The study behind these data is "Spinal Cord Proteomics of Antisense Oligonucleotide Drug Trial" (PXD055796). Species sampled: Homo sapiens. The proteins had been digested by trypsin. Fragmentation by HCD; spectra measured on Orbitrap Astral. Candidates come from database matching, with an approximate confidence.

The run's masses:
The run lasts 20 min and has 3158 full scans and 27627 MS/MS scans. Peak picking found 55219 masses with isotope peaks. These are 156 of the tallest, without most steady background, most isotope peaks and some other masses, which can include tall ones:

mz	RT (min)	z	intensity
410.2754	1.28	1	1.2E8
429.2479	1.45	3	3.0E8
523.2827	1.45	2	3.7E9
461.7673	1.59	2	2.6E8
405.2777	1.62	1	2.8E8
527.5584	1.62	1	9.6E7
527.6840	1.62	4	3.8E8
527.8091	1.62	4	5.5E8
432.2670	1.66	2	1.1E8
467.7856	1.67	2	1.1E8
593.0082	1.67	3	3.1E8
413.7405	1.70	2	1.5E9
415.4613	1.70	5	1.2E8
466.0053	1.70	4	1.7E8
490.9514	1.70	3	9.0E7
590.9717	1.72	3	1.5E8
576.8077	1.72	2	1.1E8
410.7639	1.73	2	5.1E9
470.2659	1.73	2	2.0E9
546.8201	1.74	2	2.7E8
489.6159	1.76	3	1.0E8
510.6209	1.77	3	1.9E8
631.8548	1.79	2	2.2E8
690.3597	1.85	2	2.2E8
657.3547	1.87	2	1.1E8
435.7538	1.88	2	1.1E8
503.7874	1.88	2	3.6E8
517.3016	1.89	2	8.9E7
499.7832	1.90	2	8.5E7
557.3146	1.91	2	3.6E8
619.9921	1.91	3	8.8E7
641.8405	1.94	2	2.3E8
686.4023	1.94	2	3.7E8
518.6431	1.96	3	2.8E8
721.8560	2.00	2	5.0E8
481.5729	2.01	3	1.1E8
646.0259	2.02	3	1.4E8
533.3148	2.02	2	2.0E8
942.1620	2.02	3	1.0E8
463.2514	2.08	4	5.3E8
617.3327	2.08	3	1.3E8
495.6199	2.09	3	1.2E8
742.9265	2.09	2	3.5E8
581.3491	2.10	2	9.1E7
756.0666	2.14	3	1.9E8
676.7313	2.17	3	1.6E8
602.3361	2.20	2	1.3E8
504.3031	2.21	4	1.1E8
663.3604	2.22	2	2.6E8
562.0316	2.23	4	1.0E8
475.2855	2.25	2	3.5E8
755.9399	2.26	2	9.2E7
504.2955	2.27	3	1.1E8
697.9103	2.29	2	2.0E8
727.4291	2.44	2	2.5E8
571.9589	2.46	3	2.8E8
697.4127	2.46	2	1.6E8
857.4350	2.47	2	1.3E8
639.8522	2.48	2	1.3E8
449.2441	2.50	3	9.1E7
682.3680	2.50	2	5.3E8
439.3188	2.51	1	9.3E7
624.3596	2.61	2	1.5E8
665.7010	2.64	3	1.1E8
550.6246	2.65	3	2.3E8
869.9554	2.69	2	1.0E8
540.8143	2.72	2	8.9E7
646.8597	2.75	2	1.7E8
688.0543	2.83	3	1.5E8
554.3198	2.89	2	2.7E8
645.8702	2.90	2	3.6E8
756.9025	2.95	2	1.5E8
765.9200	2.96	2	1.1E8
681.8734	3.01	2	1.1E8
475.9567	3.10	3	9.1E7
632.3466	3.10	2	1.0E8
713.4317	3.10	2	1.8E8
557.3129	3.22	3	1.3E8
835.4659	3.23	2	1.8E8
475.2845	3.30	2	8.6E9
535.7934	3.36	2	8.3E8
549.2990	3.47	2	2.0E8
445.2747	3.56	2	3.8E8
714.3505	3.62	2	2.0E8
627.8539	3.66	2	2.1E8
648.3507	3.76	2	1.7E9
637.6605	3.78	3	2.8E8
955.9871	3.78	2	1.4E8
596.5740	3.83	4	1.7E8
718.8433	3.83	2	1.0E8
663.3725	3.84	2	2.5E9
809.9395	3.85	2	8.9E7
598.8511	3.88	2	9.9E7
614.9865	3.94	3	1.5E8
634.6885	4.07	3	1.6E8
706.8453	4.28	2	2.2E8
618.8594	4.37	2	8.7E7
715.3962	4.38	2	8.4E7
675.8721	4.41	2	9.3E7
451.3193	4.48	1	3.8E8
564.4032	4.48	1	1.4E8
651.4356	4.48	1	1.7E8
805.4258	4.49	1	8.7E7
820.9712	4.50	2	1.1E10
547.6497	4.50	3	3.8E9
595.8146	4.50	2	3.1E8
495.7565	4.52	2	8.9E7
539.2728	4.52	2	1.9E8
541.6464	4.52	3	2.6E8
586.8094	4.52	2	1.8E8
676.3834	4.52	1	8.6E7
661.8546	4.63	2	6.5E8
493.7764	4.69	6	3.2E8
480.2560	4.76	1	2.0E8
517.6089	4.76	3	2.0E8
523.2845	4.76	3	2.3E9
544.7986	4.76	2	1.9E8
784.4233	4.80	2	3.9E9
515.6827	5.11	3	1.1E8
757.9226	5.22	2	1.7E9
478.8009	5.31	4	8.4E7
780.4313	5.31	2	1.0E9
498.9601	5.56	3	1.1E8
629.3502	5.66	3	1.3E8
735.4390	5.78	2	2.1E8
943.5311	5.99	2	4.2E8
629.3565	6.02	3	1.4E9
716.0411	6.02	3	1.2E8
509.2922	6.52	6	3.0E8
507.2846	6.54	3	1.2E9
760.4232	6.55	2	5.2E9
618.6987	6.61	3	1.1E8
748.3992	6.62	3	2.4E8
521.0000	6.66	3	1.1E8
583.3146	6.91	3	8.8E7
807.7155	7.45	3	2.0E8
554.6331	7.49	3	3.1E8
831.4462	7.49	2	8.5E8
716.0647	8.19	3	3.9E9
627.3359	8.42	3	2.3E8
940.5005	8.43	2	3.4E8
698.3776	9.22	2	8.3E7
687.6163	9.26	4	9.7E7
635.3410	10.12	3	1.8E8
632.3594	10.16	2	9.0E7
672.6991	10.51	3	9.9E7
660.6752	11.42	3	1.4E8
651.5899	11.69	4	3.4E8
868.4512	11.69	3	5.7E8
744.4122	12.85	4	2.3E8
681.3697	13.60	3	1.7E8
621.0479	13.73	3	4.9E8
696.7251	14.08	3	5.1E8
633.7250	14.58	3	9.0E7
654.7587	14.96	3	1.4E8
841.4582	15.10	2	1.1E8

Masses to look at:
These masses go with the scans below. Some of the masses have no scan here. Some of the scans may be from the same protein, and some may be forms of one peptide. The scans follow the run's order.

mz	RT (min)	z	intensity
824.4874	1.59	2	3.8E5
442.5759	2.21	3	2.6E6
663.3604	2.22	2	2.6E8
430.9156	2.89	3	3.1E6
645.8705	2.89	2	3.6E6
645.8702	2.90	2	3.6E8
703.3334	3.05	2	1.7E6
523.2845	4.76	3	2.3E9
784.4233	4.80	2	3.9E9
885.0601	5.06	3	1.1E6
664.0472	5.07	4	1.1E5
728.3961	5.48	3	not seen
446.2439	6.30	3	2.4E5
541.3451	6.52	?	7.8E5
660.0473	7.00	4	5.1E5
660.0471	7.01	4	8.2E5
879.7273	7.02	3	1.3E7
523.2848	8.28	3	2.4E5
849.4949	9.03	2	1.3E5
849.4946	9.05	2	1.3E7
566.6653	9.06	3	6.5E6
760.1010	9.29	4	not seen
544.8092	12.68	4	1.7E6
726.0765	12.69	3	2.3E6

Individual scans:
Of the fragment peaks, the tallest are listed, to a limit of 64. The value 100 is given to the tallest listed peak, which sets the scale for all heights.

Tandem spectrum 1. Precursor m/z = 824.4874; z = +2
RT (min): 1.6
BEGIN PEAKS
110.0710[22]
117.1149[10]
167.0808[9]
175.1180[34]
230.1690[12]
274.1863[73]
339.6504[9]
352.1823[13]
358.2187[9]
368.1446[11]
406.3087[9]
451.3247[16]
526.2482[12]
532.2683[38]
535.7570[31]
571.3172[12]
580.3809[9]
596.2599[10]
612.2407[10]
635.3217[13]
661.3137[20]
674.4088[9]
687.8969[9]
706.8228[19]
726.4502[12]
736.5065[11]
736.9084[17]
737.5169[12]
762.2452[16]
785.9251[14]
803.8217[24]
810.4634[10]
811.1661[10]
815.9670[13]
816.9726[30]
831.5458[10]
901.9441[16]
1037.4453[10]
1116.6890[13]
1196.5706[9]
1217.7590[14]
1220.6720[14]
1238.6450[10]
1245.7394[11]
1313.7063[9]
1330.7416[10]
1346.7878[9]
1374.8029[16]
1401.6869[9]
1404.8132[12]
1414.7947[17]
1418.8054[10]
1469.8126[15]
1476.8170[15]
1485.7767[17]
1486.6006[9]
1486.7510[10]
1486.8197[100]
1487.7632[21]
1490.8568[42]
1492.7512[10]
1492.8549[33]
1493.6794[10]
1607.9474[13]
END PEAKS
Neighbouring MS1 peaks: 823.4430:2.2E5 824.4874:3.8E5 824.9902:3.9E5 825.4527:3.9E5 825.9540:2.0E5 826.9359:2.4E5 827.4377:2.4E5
Plausible peptides:
1) [TMTpro]-K[TMTpro]IHEEEVR (high, 98%)
Ion assignments:
ion	m/z
y1	175.1180
y2	274.1863
y4	532.2683
y5	661.3137
b1	737.5169
b4	1116.6890
b5	1245.7394
b6	1374.8029
b6++	687.8969
a6	1346.7878
parent-NH3++	815.9670
immonium H	110.0710

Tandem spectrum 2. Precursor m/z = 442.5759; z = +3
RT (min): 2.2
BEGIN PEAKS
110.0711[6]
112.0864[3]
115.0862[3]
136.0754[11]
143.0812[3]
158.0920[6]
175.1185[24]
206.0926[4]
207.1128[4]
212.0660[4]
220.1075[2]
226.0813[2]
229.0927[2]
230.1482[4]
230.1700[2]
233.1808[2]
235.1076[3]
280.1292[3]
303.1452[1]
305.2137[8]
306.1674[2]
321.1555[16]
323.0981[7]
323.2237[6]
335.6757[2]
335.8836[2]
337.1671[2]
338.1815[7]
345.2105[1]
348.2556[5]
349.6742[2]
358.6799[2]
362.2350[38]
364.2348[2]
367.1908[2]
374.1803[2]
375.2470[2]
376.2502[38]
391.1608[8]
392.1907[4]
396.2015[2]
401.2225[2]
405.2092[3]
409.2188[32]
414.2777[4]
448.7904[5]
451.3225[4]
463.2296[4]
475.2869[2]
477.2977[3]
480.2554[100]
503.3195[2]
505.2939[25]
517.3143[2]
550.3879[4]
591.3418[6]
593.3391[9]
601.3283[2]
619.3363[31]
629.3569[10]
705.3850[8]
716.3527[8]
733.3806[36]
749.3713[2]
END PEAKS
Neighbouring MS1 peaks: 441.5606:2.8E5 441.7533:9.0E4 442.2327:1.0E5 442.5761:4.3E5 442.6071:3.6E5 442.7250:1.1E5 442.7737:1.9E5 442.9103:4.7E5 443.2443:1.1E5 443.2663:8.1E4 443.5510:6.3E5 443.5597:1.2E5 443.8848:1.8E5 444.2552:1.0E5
Plausible peptides:
1) [TMTpro]-AENNLAAYR (high, 99%)
Ion assignments:
ion	m/z
y1	175.1185
y2	338.1815
y3	409.2188
y4	480.2554
y5	593.3391
b1	376.2502
b2	505.2939
b3	619.3363
b4	733.3806
y1-NH3	158.0920
y2-NH3	321.1555
y3-NH3	392.1907
y4-NH3	463.2296
b3-H2O	601.3283
b4-NH3	716.3527
a1	348.2556
a2	477.2977
a3	591.3418
a4	705.3850
internal AA-CO	115.0862
internal AA	143.0812
internal AY-CO	207.1128
internal NN	229.0927
internal AY	235.1076
immonium R-NH3	112.0864
immonium Y	136.0754
tag ion	305.2137

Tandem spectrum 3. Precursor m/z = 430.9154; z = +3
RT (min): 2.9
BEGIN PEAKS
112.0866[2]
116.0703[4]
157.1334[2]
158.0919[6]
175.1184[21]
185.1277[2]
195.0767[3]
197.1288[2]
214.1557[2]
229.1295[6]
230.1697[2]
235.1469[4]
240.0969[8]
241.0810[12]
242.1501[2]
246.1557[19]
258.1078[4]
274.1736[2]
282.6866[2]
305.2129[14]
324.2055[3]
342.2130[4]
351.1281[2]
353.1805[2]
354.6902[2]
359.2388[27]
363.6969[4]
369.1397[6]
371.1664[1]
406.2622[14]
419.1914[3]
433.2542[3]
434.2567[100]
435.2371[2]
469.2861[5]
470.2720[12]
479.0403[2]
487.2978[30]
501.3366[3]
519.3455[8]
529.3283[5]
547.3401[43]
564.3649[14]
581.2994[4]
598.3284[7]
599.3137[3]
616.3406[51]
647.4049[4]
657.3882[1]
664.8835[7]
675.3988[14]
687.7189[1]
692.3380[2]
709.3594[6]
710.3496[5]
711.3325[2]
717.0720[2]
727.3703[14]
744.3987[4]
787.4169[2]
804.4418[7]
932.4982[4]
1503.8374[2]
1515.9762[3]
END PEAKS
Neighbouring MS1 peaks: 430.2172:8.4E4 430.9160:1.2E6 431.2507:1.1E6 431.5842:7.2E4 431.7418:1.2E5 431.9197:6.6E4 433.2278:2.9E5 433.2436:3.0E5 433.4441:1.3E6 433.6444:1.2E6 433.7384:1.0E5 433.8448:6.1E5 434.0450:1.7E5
Plausible peptides:
1) [TMTpro]-ELQEQLAR (high, 99%)
Ion assignments:
ion	m/z
y1	175.1184
y2	246.1557
y3	359.2388
y4	487.2978
y5	616.3406
y6	744.3987
b1	434.2567
b2	547.3401
b3	675.3988
b4	804.4418
b5	932.4982
y1-NH3	158.0919
y2-NH3	229.1295
y3-NH3	342.2130
y4-H2O	469.2861
y4-NH3	470.2720
y5-H2O	598.3284
y5-NH3	599.3137
y6-NH3	727.3703
y6-H2O++	363.6969
b2-H2O	529.3283
b3-H2O	657.3882
b4-NH3	787.4169
a1	406.2622
a2	519.3455
a3	647.4049
internal LA-CO	157.1334
internal LA	185.1277
internal LQ-CO	214.1557
internal QE-H2O	240.0969
internal LQ	242.1501
internal QE	258.1078
immonium R-NH3	112.0866
tag ion	305.2129

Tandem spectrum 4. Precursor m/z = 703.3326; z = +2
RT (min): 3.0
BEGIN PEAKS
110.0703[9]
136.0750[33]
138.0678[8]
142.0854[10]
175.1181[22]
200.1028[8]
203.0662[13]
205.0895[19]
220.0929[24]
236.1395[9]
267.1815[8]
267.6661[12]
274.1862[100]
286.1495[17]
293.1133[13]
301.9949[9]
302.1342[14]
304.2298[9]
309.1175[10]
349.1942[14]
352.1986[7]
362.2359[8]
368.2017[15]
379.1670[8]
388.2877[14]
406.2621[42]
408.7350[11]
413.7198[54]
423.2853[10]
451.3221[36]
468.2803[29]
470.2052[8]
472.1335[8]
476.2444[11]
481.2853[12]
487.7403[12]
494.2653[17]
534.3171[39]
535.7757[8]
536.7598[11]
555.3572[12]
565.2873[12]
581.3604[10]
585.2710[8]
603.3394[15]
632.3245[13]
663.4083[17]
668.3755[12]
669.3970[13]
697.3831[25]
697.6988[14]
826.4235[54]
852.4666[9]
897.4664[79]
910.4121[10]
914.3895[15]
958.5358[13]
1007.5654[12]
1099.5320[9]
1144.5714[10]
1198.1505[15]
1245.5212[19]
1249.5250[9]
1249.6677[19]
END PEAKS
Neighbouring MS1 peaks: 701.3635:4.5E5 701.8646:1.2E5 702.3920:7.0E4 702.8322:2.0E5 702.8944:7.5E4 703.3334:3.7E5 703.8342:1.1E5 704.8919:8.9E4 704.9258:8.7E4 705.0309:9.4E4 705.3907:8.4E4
Plausible peptides:
1) [TMTpro]-TQYEAMASSN (high, 99%)
Ion assignments:
ion	m/z
y2	220.0929
b1	406.2621
b2	534.3171
b3	697.3831
b4	826.4235
b5	897.4664
b7	1099.5320
y2-NH3	203.0662
a3	669.3970
immonium Y	136.0750

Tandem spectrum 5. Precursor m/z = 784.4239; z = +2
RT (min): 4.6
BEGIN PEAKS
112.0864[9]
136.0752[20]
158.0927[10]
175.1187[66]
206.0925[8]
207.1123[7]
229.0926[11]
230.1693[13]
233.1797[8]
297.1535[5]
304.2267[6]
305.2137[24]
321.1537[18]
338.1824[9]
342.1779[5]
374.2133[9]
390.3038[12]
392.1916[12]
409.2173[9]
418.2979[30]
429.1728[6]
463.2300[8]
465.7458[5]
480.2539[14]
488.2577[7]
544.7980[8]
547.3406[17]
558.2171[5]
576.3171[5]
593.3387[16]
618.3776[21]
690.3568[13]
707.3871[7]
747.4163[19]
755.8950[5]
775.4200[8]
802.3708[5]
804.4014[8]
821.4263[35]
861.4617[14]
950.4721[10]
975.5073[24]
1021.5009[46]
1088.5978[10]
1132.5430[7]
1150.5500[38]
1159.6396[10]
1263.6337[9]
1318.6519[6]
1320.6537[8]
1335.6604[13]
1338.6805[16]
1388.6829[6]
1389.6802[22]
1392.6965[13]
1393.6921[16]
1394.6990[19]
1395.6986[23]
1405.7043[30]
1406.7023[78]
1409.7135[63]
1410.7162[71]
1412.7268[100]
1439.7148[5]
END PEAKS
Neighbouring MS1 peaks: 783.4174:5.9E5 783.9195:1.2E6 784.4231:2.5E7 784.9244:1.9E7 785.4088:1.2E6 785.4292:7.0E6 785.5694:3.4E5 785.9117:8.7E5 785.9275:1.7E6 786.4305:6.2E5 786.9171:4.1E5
Compared with scan 2, this peptide measures about 242.13 Da heavier. Shared peaks include scan 2's y1, y2, y3, y4 and y5. Moved by the same mass: that scan's b1 to 618.3776 (b3 here), b2 to 747.4163 (b4 here), b3 to 861.4617 (b5 here), b4 to 975.5073 (b6 here).
Plausible peptides:
1) [TMTpro]-LEAENNLAAYR (high, 99%)
Ion assignments:
ion	m/z
y1	175.1187
y2	338.1824
y3	409.2173
y4	480.2539
y5	593.3387
y6	707.3871
y7	821.4263
y8	950.4721
y9	1021.5009
y10	1150.5500
b1	418.2979
b2	547.3406
b3	618.3776
b4	747.4163
b5	861.4617
b6	975.5073
b7	1088.5978
b8	1159.6396
y1-NH3	158.0927
y2-NH3	321.1537
y3-NH3	392.1916
y4-NH3	463.2300
y5-NH3	576.3171
y6-NH3	690.3568
y7-NH3	804.4014
y10-H2O	1132.5430
a1	390.3038
parent-H2O++	775.4200
internal NN	229.0926
internal NNL	342.1779
internal AENN	429.1728
immonium R-NH3	112.0864
immonium Y	136.0752
tag ion	305.2137

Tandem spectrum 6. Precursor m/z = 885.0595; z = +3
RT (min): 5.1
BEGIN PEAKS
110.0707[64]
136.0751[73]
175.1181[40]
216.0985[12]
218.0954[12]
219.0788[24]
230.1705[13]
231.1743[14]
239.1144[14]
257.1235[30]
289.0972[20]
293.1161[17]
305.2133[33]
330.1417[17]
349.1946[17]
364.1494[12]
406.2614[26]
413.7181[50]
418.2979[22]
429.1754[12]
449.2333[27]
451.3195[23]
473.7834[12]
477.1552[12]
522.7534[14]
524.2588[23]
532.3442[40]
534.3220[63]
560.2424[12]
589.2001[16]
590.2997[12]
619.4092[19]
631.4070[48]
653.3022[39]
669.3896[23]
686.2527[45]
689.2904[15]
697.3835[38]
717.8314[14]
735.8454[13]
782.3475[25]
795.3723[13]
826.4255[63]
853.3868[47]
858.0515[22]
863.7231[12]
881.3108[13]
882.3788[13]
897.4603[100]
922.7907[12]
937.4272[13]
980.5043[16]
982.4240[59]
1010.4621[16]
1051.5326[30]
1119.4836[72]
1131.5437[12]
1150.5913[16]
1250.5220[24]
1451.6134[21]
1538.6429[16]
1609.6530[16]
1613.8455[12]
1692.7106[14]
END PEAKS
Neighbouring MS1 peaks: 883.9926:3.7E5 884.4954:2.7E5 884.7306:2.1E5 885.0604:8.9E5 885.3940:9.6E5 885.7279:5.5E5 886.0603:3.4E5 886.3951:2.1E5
Relative to scan 4, this peptide measures about 1247.51 Da heavier. Shared peaks include that scan's b1, b2, b3, b4 and b5.
Plausible peptides:
1) [TMTpro]-TQYEAM[Oxidation]ASSNMHEAEEWYR (high, 99%)
Ion assignments:
ion	m/z
y1	175.1181
y3	524.2588
y4	653.3022
y5	782.3475
y6	853.3868
y7	982.4240
y8	1119.4836
y8++	560.2424
y9	1250.5220
y11	1451.6134
y12	1538.6429
y13	1609.6530
b1	406.2614
b2	534.3220
b3	697.3835
b4	826.4255
b5	897.4603
y14-CH4SO	1692.7106
b6-CH4SO	980.5043
b7-CH4SO	1051.5326
a3	669.3896
parent-CH4SO+++	863.7231
internal AM[Oxidation]	219.0788
internal YEA	364.1494
immonium H	110.0707
immonium Y	136.0751
tag ion	305.2133

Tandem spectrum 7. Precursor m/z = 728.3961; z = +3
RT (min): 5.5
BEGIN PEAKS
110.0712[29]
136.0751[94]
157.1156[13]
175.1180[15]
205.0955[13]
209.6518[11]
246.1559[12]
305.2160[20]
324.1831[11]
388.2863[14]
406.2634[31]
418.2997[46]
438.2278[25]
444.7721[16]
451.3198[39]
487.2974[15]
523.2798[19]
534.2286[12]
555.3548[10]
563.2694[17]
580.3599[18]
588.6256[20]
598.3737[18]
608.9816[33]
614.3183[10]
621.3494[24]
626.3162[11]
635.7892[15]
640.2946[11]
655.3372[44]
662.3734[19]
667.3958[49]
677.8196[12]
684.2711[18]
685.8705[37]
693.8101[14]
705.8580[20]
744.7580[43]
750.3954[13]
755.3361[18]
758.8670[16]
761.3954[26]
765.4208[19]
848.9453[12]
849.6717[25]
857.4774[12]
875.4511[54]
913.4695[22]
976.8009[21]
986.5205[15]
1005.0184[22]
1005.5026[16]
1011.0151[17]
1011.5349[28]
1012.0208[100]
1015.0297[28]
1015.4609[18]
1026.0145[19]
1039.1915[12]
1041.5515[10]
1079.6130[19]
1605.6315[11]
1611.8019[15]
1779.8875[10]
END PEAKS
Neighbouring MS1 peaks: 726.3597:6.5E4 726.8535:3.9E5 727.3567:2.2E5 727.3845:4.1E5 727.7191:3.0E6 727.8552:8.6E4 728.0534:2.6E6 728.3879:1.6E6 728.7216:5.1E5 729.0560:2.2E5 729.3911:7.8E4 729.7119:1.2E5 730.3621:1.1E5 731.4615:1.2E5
Compared with scan 3, the neutral mass is about 892.44 Da heavier. The peaks in common include scan 3's y1, y2 and y4.
Plausible peptides:
1) [TMTpro]-IHEEEVRELQEQLAR (high, 99%)
Ion assignments:
ion	m/z
y1	175.1180
y2	246.1559
y4	487.2974
y7	857.4774
y8	986.5205
y10++	621.3494
y11++	685.8705
y12++	750.3954
b1	418.2997
b2	555.3548
b6	1041.5515
b11++	848.9453
b14++	1005.0184
y13-NH3	1611.8019
b8-NH3++	655.3372
immonium H	110.0712
tag ion	305.2160

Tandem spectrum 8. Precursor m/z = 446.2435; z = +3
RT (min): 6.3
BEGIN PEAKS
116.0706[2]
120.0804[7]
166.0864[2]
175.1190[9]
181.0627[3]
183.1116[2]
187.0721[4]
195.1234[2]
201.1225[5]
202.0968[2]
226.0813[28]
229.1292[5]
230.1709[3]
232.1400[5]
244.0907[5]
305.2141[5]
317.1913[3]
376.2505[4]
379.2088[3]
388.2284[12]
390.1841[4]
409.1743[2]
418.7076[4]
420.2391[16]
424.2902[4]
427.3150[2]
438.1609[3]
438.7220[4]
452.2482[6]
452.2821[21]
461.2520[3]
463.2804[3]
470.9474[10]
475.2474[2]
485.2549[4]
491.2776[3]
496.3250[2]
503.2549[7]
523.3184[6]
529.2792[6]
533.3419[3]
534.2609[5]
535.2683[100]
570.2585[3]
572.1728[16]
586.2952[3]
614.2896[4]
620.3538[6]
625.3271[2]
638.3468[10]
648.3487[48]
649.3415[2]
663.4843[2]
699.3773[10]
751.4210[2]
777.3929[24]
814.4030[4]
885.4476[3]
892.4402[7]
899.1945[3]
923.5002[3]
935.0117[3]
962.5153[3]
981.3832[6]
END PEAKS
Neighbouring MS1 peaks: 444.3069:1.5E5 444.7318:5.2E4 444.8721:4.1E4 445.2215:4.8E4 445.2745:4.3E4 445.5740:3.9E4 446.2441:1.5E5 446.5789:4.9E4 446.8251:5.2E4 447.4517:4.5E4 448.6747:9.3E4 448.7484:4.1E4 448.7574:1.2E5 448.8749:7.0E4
Plausible peptides:
1) [TMTpro]-FADLT[Dehydrated]DAAAR (fairly high, 85%)
2) none of these (very low, 15%)
Ion assignments:
ion	m/z
y1	175.1190
y3	317.1913
y4	388.2284
y5	503.2549
y6	586.2952
y7	699.3773
y8	814.4030
y9	885.4476
b1	452.2821
b2	523.3184
b3	638.3468
b4	751.4210
y2-NH3	229.1292
a1	424.2902
immonium F	120.0804
tag ion	305.2141

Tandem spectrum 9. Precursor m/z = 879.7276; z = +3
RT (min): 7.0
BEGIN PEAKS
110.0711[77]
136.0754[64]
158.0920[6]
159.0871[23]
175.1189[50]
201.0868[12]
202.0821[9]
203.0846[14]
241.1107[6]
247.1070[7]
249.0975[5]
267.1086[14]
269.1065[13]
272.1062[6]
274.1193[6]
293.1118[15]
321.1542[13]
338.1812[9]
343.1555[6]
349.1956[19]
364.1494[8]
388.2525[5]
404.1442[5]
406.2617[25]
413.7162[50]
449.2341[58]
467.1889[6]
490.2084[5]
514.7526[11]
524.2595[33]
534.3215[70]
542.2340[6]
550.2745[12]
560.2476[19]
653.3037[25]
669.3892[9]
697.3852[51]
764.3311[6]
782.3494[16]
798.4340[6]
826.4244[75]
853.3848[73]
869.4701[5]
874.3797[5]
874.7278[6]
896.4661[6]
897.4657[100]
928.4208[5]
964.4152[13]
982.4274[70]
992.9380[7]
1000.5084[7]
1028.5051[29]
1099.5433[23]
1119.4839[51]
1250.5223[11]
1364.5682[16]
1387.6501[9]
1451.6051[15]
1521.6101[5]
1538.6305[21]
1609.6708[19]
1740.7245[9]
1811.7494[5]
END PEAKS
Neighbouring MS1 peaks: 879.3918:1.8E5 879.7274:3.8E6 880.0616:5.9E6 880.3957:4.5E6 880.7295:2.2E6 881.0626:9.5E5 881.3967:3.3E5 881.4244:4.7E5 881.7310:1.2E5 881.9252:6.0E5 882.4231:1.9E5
Relative to scan 6, the neutral mass is about 16.00 Da lighter. Shared peaks include scan 6's y6, y7, y8, y8++, y9, y11, y12 and y13.
Plausible peptides:
1) [TMTpro]-TQYEAMASSNMHEAEEWYR (high, 99%)
Ion assignments:
ion	m/z
y1	175.1189
y2	338.1812
y3	524.2595
y4	653.3037
y5	782.3494
y6	853.3848
y7	982.4274
y8	1119.4839
y8++	560.2476
y9	1250.5223
y10	1364.5682
y11	1451.6051
y12	1538.6305
y13	1609.6708
y14	1740.7245
y15	1811.7494
b1	406.2617
b2	534.3215
b3	697.3852
b4	826.4244
b5	897.4657
b6	1028.5051
b7	1099.5433
b10	1387.6501
b14++	928.4208
b15++	992.9380
y1-NH3	158.0920
y2-NH3	321.1542
y5-H2O	764.3311
y7-H2O	964.4152
y12-NH3	1521.6101
a3	669.3892
a4	798.4340
a5	869.4701
a6	1000.5084
internal EA	201.0868
internal SN	202.0821
internal AM	203.0846
internal MH-CO	241.1107
internal HE-H2O	249.0975
internal HE	267.1086
internal MH	269.1065
internal YE	293.1118
internal YEA	364.1494
internal HEAE	467.1889
immonium H	110.0711
immonium Y	136.0754

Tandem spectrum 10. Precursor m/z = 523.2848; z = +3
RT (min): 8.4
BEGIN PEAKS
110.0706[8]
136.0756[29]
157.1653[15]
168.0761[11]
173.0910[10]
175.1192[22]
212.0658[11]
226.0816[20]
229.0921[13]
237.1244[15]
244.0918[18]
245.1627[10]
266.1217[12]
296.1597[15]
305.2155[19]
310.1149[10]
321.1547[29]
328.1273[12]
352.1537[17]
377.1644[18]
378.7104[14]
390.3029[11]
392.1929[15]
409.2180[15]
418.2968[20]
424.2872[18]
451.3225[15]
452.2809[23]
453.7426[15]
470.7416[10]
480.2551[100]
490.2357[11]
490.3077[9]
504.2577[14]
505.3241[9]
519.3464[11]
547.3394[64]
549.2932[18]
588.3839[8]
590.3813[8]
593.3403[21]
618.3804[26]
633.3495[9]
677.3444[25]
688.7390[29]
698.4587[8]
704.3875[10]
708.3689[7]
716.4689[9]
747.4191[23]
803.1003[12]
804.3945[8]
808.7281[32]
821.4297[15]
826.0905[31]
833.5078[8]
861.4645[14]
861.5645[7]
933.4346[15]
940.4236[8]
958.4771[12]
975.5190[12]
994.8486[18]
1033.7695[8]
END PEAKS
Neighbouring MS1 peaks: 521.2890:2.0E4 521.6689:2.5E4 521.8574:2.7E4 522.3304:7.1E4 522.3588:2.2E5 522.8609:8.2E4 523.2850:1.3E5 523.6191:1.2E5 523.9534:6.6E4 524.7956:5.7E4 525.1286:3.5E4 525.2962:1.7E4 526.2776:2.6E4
Same neutral mass as scan 5, in a different charge state, but 4 min later. The peaks in common include that scan's b4, b5, b6, y1, y3, y4, y5 and y7.
Plausible peptides:
1) [TMTpro]-LEAENNLAAYR (high, 99%)
Ion assignments:
ion	m/z
y1	175.1192
y3	409.2180
y4	480.2551
y5	593.3403
y7	821.4297
b1	418.2968
b2	547.3394
b3	618.3804
b4	747.4191
b5	861.4645
b6	975.5190
y2-NH3	321.1547
y3-NH3	392.1929
y7-NH3	804.3945
y8-NH3	933.4346
b6-NH3	958.4771
a1	390.3029
a2	519.3464
a3	590.3813
internal EN-H2O	226.0816
internal NN	229.0921
internal EN	244.0918
immonium Y	136.0756
tag ion	305.2155

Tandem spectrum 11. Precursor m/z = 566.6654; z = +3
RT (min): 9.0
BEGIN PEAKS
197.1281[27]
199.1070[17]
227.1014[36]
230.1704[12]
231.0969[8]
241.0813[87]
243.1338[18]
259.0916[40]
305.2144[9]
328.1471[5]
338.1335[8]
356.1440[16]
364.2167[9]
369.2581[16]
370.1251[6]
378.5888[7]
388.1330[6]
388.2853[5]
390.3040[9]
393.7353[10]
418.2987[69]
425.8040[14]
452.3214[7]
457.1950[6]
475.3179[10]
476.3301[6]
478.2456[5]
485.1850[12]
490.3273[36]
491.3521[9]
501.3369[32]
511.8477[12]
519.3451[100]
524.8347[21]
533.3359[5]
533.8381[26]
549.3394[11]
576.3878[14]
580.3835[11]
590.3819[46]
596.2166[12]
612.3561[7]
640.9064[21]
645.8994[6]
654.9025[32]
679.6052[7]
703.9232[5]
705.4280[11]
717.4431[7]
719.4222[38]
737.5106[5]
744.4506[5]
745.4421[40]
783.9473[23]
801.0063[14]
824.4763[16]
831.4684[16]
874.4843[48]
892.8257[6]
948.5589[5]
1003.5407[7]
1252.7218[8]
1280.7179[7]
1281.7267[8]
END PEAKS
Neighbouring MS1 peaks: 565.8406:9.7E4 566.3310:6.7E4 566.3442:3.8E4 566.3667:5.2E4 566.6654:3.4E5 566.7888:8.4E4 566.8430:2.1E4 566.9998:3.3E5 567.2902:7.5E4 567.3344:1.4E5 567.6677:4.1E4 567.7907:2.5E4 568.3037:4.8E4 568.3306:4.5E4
Plausible peptides:
1) [TMTpro]-K[TMTpro]IESLEEEI (high, 99%)
Ion assignments:
ion	m/z
b1	737.5106
b1++	369.2581
b2++	425.8040
b3++	490.3273
b4++	533.8381
b5++	590.3819
b6++	654.9025
b7++	719.4222
b8++	783.9473
y2-H2O	243.1338
b4-H2O++	524.8347
b6-H2O++	645.8994
internal EEE-H2O	370.1251
internal EEE	388.1330
tag ion	305.2144

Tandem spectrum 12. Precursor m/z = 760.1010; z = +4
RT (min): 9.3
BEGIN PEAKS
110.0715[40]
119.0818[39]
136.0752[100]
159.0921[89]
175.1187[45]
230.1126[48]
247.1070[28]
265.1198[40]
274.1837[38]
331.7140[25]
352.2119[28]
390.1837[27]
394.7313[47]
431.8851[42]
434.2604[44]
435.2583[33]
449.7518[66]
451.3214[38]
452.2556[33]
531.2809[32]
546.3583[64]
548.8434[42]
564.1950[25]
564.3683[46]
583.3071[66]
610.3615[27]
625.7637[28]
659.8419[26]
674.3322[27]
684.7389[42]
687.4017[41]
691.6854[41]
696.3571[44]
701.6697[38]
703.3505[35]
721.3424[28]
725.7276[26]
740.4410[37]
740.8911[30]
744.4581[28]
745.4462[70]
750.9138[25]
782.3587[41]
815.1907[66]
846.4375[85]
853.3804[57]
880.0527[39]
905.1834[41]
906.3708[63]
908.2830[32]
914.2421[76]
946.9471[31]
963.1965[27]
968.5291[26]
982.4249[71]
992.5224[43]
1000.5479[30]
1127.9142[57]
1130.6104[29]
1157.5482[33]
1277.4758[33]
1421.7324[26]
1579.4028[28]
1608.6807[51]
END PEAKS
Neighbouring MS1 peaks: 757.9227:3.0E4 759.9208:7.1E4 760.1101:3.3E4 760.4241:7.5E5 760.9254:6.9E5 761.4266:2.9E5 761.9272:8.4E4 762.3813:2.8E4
Plausible peptides:
1) [TMTpro]-EIRTQYEAMASSN[Deamidated]MHEAEEWYR via the M+1 peak (very low, 35%)
2) [TMTpro]-EIRTQ[Deamidated]YEAMASSNMHEAEEWYR via the M+1 peak (very low, 15%)
3) none of these (low, 50%)
Ion assignments (first sequence):
ion	m/z
y1	175.1187
y5	782.3587
y6	853.3804
y7	982.4249
y9++	625.7637
b1	434.2604
immonium H	110.0715
immonium Y	136.0752
immonium W	159.0921

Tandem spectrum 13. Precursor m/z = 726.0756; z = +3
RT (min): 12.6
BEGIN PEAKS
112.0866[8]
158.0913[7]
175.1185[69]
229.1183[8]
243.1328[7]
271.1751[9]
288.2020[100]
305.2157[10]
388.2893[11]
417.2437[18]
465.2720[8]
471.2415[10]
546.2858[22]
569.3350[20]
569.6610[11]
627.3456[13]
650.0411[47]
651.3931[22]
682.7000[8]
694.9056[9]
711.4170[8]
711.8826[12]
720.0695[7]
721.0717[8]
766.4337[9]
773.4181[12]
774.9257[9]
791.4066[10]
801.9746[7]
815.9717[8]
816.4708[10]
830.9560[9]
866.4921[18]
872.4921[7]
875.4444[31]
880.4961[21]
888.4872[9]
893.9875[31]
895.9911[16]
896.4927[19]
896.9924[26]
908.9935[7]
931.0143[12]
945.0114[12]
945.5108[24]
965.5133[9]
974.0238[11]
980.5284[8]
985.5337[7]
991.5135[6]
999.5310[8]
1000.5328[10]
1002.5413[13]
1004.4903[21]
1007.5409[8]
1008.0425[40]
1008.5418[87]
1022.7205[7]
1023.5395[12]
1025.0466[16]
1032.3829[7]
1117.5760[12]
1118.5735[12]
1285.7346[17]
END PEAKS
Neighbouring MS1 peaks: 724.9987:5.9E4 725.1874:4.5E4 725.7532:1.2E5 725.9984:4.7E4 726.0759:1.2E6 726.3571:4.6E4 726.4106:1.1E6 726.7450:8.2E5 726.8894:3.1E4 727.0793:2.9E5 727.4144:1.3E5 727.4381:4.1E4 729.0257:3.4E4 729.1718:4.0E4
Plausible peptides:
1) LDLERK[TMTpro]IESLEEEIR (high, 99%)
Ion assignments:
ion	m/z
y1	175.1185
y2	288.2020
y3	417.2437
y4	546.2858
y7	875.4444
y8	1004.4903
y9	1117.5760
y13+++	650.0411
b2	229.1183
b4	471.2415
b5	627.3456
b8++	651.3931
b9++	694.9056
b11++	815.9717
b12++	880.4961
b13++	945.0114
y1-NH3	158.0913
y2-NH3	271.1751
y10-H2O++	766.4337
y12-H2O++	908.9935
y14-NH3++	1023.5395
parent-H2O+++	720.0695
immonium R-NH3	112.0866
tag ion	305.2157
b11++ M+1	816.4708
b13++ M+1	945.5108
y9 M+1	1118.5735

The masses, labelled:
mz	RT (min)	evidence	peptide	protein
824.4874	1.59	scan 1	[TMTpro]-K[TMTpro]IHEEEVR	GFAP
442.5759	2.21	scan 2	[TMTpro]-AENNLAAYR	GFAP
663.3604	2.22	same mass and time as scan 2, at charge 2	[TMTpro]-AENNLAAYR	GFAP
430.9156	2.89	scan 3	[TMTpro]-ELQEQLAR	GFAP
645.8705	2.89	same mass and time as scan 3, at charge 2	[TMTpro]-ELQEQLAR	GFAP
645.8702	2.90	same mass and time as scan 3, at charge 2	[TMTpro]-ELQEQLAR	GFAP
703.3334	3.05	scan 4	[TMTpro]-TQYEAMASSN	GFAP
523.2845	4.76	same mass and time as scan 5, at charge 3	[TMTpro]-LEAENNLAAYR	GFAP
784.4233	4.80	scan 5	[TMTpro]-LEAENNLAAYR	GFAP
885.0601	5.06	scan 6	[TMTpro]-TQYEAM[Oxidation]ASSNMHEAEEWYR	GFAP
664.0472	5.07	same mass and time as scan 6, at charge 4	[TMTpro]-TQYEAM[Oxidation]ASSNMHEAEEWYR	GFAP
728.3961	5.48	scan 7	[TMTpro]-IHEEEVRELQEQLAR	GFAP
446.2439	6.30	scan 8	[TMTpro]-FADLT[Dehydrated]DAAAR	GFAP
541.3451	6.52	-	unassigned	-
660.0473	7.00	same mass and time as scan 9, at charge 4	[TMTpro]-TQYEAMASSNMHEAEEWYR	GFAP
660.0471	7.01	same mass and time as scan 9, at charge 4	[TMTpro]-TQYEAMASSNMHEAEEWYR	GFAP
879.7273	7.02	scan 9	[TMTpro]-TQYEAMASSNMHEAEEWYR	GFAP
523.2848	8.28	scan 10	[TMTpro]-LEAENNLAAYR	GFAP
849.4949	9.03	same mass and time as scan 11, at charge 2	[TMTpro]-K[TMTpro]IESLEEEI	GFAP
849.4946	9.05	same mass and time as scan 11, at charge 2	[TMTpro]-K[TMTpro]IESLEEEI	GFAP
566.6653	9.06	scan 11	[TMTpro]-K[TMTpro]IESLEEEI	GFAP
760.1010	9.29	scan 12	[TMTpro]-EIRTQYEAMASSN[Deamidated]MHEAEEWYR via the M+1 peak (only a guess)	GFAP, if the peptide is right
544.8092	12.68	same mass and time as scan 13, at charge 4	LDLERK[TMTpro]IESLEEEIR	GFAP
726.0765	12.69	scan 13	LDLERK[TMTpro]IESLEEEIR	GFAP

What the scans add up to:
- Scans 1, 2, 3, 4, 5, 6, 7, 8, 9, 10, 11 and 13: 10 peptides of Glial fibrillary acidic protein (GFAP, P14136). These scans cover residues 163-173, 184-198, 202-217, 240-258 and 261-270 of its 432 residues. Scan 12 may belong here too.